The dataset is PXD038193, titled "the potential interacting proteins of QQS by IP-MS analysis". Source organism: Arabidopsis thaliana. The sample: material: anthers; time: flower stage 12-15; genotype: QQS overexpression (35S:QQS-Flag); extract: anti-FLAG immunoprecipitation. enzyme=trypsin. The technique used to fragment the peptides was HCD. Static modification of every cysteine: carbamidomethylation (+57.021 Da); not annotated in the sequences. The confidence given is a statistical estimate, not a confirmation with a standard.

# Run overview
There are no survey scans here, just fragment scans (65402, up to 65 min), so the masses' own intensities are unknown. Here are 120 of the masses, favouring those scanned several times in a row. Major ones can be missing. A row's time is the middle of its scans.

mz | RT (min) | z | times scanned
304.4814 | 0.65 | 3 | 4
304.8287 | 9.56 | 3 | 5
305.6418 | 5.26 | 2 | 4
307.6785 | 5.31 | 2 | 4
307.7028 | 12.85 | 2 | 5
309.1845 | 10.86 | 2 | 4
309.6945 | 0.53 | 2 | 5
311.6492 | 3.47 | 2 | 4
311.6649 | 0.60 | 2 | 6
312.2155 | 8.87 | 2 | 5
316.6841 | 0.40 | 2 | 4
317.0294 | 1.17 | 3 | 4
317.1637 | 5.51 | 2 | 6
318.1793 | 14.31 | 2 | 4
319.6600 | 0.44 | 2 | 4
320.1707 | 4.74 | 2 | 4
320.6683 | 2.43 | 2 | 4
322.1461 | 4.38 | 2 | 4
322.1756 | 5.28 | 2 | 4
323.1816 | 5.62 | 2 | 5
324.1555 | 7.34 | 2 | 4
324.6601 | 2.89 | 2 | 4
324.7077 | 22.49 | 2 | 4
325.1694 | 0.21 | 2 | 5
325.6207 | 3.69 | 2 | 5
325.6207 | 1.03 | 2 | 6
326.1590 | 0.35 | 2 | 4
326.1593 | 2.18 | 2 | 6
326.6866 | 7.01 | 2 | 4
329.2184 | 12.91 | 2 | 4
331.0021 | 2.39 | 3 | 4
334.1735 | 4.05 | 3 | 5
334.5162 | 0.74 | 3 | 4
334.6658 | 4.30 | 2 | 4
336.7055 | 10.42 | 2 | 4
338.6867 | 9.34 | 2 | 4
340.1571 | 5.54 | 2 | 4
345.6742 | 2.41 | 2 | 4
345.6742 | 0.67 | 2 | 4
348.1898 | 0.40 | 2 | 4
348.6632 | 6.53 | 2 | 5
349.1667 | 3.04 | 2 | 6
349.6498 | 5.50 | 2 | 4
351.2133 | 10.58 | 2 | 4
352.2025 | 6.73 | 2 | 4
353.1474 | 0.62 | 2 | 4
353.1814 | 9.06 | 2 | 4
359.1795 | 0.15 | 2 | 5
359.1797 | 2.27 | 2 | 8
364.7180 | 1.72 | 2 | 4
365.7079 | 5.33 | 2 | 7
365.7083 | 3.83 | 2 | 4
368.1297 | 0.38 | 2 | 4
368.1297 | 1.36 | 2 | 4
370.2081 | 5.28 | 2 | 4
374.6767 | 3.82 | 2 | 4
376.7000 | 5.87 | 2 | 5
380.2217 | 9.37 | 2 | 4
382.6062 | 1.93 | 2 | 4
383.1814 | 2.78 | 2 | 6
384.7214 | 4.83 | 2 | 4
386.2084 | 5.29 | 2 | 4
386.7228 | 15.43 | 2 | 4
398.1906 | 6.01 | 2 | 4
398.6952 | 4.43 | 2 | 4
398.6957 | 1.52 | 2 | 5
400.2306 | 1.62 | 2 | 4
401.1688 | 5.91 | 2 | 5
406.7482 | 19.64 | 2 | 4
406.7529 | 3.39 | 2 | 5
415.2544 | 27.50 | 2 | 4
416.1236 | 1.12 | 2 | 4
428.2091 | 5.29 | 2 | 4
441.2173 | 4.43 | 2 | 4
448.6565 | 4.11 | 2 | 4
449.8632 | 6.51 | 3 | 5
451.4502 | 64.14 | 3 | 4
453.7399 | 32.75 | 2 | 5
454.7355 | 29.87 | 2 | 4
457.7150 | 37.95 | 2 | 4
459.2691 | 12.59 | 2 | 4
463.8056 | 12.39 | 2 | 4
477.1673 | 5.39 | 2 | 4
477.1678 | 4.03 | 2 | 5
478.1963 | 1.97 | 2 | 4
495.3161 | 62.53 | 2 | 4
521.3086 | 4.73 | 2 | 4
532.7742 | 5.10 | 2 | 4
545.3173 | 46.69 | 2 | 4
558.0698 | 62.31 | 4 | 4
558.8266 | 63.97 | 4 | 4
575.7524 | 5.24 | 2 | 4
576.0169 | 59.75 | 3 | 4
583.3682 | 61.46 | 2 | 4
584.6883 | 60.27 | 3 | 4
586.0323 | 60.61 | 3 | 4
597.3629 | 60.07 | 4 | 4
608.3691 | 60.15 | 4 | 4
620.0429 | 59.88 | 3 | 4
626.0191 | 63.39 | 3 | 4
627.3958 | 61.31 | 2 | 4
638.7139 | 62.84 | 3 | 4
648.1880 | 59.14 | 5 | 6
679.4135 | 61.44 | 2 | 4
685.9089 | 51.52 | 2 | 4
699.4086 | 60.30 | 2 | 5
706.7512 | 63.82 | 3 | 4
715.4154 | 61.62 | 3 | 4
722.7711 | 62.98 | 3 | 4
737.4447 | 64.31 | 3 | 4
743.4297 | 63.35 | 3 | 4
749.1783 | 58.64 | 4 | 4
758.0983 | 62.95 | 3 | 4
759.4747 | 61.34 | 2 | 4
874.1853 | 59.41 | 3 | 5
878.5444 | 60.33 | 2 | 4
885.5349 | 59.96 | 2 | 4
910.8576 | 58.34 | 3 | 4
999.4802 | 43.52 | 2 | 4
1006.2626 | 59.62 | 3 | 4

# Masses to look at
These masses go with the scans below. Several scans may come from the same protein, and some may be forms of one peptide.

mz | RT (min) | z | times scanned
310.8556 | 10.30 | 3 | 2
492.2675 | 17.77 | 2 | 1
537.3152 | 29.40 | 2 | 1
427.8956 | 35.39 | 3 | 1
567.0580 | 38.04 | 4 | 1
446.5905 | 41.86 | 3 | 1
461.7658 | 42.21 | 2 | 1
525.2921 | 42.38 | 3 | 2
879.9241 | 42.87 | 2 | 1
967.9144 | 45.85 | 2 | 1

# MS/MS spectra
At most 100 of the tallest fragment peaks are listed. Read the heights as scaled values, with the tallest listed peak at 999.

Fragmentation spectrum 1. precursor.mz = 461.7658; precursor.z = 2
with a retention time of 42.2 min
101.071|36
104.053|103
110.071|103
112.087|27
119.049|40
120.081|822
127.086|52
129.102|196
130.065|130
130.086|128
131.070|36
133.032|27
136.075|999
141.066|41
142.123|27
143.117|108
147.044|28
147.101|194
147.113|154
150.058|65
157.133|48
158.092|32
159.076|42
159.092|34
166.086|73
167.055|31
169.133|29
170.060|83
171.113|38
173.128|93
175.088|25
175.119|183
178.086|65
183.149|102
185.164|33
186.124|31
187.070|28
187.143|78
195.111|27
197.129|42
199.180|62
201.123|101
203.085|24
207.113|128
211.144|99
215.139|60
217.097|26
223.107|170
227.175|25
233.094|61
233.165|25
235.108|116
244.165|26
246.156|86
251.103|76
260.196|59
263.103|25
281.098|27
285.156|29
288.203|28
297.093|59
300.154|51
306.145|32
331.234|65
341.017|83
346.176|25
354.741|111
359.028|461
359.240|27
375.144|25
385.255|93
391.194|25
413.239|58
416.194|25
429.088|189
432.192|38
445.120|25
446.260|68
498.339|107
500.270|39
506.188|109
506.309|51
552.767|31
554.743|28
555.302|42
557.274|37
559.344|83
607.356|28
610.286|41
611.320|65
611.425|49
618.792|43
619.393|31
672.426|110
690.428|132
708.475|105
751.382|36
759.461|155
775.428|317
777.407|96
Best candidate: YSLIDALK
Posterior probability: 0.99
From: Tyrosine decarboxylase 2 (TYRDC, Q9M0G4)
Annotation:
129.102 y1-H2O
130.086 y1-NH3
136.075 Y immonium
147.113 y1
223.107 a2
233.094 b2-H2O
251.103 b2
260.196 y2
300.154 internal-IDA
331.234 y3
346.176 b3-H2O
413.239 internal-LIDA
446.260 y4
559.344 y5
672.426 y6
759.461 y7

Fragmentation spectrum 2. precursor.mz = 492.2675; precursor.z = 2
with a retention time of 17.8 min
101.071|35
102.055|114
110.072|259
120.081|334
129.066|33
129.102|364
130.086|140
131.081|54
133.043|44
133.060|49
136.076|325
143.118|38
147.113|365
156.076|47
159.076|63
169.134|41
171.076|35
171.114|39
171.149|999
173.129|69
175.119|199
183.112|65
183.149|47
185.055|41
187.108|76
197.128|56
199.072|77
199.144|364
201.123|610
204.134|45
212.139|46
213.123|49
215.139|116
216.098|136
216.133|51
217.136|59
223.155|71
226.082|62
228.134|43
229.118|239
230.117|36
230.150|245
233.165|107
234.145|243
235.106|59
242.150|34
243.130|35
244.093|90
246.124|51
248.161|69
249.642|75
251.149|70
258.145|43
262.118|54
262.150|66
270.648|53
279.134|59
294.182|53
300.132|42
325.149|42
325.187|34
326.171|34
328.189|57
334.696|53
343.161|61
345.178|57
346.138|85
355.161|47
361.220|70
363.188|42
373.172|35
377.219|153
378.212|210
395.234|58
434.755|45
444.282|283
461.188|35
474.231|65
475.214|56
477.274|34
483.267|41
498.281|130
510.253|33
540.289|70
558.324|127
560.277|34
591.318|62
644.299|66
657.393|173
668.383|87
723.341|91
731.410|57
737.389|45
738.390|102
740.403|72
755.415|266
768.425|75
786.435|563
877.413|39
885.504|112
Best candidate: DLSGLHVSR
Posterior probability: 0.99
From: C-terminal binding protein AN (AN, O23702)
Annotation:
110.072 H immonium
175.119 y1
201.123 a2
229.118 b2
249.642 y4^2+
258.145 internal-LSG
262.150 y2
334.696 y6^2+
345.178 a4
355.161 b4-H2O
361.220 y3
373.172 b4
378.212 y7^2+
434.755 y8^2+
498.281 y4
668.383 y6
738.390 y7-NH3
755.415 y7

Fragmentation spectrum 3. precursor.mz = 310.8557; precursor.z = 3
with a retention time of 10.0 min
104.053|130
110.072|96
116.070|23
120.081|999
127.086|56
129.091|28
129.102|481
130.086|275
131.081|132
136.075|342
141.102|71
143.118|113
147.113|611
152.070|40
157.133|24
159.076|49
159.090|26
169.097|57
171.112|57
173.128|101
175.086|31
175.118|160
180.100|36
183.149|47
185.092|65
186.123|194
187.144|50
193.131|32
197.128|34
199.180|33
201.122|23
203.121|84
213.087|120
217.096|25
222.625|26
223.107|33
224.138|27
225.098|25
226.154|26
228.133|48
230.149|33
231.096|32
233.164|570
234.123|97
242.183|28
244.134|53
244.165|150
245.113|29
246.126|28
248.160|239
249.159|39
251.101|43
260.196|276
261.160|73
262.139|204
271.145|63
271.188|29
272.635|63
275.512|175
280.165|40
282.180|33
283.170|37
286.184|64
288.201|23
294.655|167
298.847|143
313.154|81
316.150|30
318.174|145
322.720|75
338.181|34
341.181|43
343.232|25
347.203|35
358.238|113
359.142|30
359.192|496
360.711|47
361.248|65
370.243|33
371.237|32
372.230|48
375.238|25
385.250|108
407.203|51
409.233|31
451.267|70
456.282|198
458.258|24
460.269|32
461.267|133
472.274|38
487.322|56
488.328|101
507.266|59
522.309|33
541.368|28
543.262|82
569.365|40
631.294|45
Best candidate: LPPTHPIR
Posterior probability: 0.90
From: phosphoenolpyruvate carboxylase (AT9943_LOCUS9249, A0A7G2EJX0)
Annotation:
110.072 H immonium
175.118 y1
183.149 a2
193.131 y3^2+
288.201 y2
360.711 y6^2+
385.250 y3
409.233 y7^2+
522.309 y4

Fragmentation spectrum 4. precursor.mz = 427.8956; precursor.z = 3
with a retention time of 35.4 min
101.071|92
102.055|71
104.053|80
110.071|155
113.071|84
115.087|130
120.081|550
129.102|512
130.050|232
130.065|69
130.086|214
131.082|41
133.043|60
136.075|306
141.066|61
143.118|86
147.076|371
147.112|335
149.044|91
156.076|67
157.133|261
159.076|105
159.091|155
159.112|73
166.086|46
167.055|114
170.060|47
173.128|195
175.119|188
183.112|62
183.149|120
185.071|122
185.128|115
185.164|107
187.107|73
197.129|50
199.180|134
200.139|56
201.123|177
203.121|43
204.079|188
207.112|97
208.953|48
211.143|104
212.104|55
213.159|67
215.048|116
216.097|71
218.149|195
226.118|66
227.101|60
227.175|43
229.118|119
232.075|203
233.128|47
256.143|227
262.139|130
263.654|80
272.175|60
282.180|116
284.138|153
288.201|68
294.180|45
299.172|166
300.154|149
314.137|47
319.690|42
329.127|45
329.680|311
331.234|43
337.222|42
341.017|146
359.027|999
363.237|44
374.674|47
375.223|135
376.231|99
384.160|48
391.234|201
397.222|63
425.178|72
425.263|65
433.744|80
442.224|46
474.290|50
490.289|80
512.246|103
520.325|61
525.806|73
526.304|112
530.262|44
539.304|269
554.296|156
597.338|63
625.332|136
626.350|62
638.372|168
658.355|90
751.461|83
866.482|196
Best candidate: ACALDLVNHIR
Posterior probability: 0.99
From: Methylenetetrahydrofolate reductase (NADH) 1 (MTHFR1, Q9SE60)
Annotation:
110.071 H immonium
133.043 C(cam) immonium
175.119 y1
204.079 a2
232.075 b2
288.201 y2
319.690 y5^2+
376.231 y6^2+
425.263 y3
433.744 y7^2+
490.289 y8^2+
525.806 y9^2+
539.304 y4
638.372 y5
751.461 y6
866.482 y7

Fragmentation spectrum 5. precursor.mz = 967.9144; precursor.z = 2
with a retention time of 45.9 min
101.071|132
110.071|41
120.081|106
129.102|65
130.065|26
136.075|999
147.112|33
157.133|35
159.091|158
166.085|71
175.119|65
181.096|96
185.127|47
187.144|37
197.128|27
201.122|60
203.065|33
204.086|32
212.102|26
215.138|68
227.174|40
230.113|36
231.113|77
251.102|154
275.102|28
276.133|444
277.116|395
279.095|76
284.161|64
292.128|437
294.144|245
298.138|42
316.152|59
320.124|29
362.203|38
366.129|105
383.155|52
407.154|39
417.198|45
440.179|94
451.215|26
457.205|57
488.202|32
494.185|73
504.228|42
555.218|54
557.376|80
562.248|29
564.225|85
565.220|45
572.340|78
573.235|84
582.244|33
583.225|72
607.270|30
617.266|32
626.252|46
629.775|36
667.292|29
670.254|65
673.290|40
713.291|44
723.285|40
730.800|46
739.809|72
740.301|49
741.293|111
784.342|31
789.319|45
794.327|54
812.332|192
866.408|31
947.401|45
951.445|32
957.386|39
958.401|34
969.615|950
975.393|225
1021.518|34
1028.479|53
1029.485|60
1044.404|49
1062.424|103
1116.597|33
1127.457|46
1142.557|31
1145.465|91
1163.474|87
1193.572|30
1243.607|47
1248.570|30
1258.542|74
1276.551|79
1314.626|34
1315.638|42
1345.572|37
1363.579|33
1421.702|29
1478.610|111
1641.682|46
Best candidate: WGDSHSAAYSTLSDYQF
Posterior probability: 0.99
From: Methylenetetrahydrofolate reductase (NADH) 1 (MTHFR1, Q9SE60)
Annotation:
101.071 Q immonium
110.071 H immonium
120.081 F immonium
136.075 Y immonium
159.091 W immonium
166.085 y1
187.144 internal-TL-CO
197.128 internal-TL-H2O
201.122 internal-LS
203.065 internal-DS
212.102 internal-SAA-H2O
215.138 internal-TL
230.113 internal-SAA
251.102 internal-YS
276.133 y2-H2O
277.116 y2-NH3
279.095 internal-DY
292.128 internal-YQ
294.144 y2
298.138 internal-LSD-H2O
316.152 internal-LSD
366.129 internal-SDY
407.154 internal-DYQ
417.198 internal-TLSD
440.179 y3-NH3
457.205 y3
488.202 b9^2+
494.185 internal-SDYQ
565.220 b5-H2O
573.235 b11-H2O^2+
582.244 b11^2+
583.225 b5
629.775 b12-H2O^2+
670.254 b6
673.290 b13-H2O^2+
723.285 b7-H2O
730.800 b14-H2O^2+
739.809 b14^2+
741.293 b7
794.327 b8-H2O
812.332 b8
947.401 a9
957.386 b9-H2O
975.393 b9
1044.404 b10-H2O
1062.424 b10
1145.465 b11-H2O
1163.474 b11
1258.542 b12-H2O
1276.551 b12
1345.572 b13-H2O
1363.579 b13
1478.610 b14
1641.682 b15

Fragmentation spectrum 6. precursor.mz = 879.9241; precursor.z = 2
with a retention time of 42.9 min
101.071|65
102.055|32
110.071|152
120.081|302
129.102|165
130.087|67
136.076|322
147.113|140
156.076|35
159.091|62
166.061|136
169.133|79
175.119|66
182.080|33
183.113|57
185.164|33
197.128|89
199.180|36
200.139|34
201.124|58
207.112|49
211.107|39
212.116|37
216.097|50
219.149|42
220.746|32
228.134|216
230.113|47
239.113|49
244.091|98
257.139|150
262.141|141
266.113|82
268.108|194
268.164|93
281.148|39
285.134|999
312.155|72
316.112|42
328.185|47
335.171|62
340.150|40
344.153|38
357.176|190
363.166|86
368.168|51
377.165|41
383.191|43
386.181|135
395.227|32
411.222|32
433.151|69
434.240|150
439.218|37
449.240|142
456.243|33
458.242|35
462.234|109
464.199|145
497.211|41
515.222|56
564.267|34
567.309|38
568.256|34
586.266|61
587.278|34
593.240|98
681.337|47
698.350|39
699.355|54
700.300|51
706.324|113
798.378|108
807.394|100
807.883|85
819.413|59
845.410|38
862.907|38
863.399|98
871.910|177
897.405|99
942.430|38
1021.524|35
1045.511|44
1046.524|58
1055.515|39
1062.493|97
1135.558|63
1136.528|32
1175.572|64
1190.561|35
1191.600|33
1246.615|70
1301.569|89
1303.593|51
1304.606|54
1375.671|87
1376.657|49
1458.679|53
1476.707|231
Best candidate: LNEVNGDTAFMTATFK
Posterior probability: 0.99
From: FAM63A-like protein (DUF544) (At4g11860, Q8LE63)
Annotation:
102.055 E immonium
120.081 F immonium
129.102 y1-H2O
130.087 y1-NH3
147.113 y1
200.139 a2
211.107 b2-NH3
228.134 b2
340.150 b3-NH3
357.176 b3
395.227 y3
439.218 b4-NH3
449.240 y4-NH3
456.243 b4
567.309 y5
698.350 y6
845.410 y7
1303.593 y12
1304.606 y12 isotope

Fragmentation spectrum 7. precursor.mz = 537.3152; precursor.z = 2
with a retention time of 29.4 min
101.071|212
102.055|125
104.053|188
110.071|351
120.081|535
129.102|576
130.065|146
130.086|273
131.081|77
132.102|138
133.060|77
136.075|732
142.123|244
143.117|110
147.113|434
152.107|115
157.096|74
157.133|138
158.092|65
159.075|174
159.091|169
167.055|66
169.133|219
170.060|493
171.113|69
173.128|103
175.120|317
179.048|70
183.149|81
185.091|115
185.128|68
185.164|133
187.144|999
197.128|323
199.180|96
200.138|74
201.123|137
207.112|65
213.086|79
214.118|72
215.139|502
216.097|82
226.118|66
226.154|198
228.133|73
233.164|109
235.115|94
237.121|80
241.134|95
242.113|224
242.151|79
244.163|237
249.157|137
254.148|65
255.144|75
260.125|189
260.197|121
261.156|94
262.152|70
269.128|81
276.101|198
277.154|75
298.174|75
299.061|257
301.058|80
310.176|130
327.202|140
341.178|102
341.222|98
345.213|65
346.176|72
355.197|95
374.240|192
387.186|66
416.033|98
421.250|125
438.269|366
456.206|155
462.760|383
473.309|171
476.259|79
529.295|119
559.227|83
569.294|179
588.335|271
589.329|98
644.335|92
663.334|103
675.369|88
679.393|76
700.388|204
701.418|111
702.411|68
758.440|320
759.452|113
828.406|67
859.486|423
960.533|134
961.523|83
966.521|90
Best candidate: LTTGIDVNIK
Posterior probability: 0.99
From: FAM63A-like protein (DUF544) (At4g11860, Q8LE63)
Annotation:
129.102 y1-H2O
130.086 y1-NH3
147.113 y1
187.144 a2
197.128 b2-H2O
215.139 b2
242.113 internal-TTG-H2O
260.125 internal-TTG
260.197 y2
298.174 b3-H2O
327.202 internal-VNI
355.197 b4-H2O
374.240 y3
387.186 internal-TGID
473.309 y4
588.335 y5
700.388 b7
701.418 y6
758.440 y7
859.486 y8
960.533 y9

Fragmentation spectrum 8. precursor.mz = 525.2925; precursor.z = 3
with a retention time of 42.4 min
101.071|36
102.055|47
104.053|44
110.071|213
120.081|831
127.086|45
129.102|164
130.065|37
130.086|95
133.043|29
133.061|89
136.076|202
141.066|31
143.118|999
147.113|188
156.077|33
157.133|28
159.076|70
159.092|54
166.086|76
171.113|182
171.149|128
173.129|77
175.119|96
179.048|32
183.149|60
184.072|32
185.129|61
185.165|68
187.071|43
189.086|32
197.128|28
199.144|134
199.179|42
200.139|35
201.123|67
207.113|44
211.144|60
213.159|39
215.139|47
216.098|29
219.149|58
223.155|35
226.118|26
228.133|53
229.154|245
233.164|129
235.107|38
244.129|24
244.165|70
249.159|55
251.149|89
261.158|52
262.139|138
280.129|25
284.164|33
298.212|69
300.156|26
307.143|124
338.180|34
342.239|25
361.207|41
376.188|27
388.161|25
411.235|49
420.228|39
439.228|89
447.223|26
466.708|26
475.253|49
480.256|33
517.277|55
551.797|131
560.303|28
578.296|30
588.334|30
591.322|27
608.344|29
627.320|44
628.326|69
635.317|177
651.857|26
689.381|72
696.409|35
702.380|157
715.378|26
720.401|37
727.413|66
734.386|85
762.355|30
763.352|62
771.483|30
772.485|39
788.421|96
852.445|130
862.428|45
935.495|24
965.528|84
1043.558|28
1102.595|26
Best candidate: GITSLHLYTLNVDK
Posterior probability: 0.99
From: Methylenetetrahydrofolate reductase (NADH) 1 (MTHFR1, Q9SE60)
Annotation:
110.071 H immonium
129.102 y1-H2O
130.086 y1-NH3
136.076 Y immonium
143.118 a2
147.113 y1
171.113 b2
244.129 y2-H2O
244.165 a3
262.139 y2
338.180 internal-SLH
361.207 y3
439.228 internal-TSLH
475.253 y4
551.797 y9^2+
588.334 y5
591.322 b6-H2O
608.344 y10^2+
651.857 y11^2+
689.381 y6
702.380 y12^2+
852.445 y7
965.528 y8
1102.595 y9

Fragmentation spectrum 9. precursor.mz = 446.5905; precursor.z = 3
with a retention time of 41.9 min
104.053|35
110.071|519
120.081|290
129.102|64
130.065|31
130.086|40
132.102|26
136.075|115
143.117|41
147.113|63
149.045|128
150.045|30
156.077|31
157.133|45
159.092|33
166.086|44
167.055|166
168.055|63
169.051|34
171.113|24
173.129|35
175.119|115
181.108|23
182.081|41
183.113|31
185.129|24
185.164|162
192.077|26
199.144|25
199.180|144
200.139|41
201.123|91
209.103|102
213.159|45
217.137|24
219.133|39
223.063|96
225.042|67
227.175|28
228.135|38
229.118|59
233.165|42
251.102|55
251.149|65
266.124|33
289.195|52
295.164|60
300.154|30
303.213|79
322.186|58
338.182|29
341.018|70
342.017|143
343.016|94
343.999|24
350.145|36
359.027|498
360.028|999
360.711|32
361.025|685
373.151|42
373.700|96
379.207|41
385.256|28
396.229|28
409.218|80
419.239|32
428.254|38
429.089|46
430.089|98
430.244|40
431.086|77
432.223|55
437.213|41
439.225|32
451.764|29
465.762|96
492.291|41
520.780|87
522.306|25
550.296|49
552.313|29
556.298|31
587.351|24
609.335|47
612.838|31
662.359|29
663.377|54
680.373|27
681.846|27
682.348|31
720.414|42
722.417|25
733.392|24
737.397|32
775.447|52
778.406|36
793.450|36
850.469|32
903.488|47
Best candidate: ILAHGITSLHLY
Posterior probability: 0.98
From: Methylenetetrahydrofolate reductase (NADH) 1 (MTHFR1, Q9SE60)
Annotation:
110.071 H immonium
136.075 Y immonium
182.081 y1
199.180 a2
227.175 b2
295.164 y2
432.223 y3
492.291 b5
520.780 y9^2+
522.306 b10^2+
556.298 y10^2+
612.838 y11^2+
733.392 y6
775.447 b8-H2O
793.450 b8
903.488 y8

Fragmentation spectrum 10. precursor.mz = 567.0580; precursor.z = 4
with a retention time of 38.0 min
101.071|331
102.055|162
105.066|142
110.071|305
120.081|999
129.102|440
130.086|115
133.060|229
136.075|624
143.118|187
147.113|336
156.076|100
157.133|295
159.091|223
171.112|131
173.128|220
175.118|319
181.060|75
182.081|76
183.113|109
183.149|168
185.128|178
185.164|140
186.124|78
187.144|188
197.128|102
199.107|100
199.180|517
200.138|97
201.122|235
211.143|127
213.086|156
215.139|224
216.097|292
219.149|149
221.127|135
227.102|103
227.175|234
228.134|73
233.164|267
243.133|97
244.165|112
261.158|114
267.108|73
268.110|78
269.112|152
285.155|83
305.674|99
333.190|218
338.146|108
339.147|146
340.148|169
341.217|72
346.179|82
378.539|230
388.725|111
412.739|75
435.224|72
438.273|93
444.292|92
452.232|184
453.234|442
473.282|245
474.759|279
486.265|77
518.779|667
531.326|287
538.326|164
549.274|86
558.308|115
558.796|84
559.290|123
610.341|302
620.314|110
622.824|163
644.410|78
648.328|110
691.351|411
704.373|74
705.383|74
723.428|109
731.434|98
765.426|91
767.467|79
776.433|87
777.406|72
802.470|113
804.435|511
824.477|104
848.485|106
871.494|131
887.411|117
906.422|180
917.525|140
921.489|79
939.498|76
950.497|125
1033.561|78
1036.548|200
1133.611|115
Best candidate: GGGPTHLAILSQPPDTIHGQLR
Posterior probability: 0.99
From: phosphoenolpyruvate carboxylase (AT9943_LOCUS9249, A0A7G2EJX0)
Annotation:
101.071 Q immonium
110.071 H immonium
175.118 y1
305.674 y5^2+
346.179 b8^2+
378.539 y10^3+
412.739 y7^2+
473.282 y4
518.779 y9^2+
558.796 y10-NH3^2+
610.341 y5
620.314 b7
622.824 y11-NH3^2+
691.351 b8
723.428 y6
804.435 b9
824.477 y7
917.525 b10
921.489 y8-H2O
939.498 y8
1036.548 y9
1133.611 y10

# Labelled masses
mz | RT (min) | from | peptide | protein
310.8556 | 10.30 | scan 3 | LPPTHPIR | phosphoenolpyruvate carboxylase (A0A7G2EJX0)
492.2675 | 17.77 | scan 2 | DLSGLHVSR | AN
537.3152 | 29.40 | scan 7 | LTTGIDVNIK | FAM63A-like protein (DUF544) (Q8LE63)
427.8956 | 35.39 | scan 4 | ACALDLVNHIR | MTHFR1
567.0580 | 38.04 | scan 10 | GGGPTHLAILSQPPDTIHGQLR | phosphoenolpyruvate carboxylase (A0A7G2EJX0)
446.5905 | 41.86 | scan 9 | ILAHGITSLHLY | MTHFR1
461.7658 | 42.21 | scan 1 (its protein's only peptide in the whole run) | YSLIDALK | TYRDC (rests on one peptide)
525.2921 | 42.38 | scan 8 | GITSLHLYTLNVDK | MTHFR1
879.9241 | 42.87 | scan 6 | LNEVNGDTAFMTATFK | FAM63A-like protein (DUF544) (Q8LE63)
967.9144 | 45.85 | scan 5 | WGDSHSAAYSTLSDYQF | MTHFR1

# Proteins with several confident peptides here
- Scans 3 and 10: 2 peptides of phosphoenolpyruvate carboxylase (AT9943_LOCUS9249, A0A7G2EJX0). These scans cover residues 641-662 and 1124-1131 of its 1221 residues.
- Scans 4, 5, 8 and 9: 4 peptides of Methylenetetrahydrofolate reductase (NADH) 1 (MTHFR1, Q9SE60). These scans cover residues 129-139, 274-291 and 354-370 of its 592 residues.
- Scans 6 and 7: 2 peptides of FAM63A-like protein (DUF544) (At4g11860, Q8LE63). These scans cover residues 130-139 and 554-569 of its 682 residues.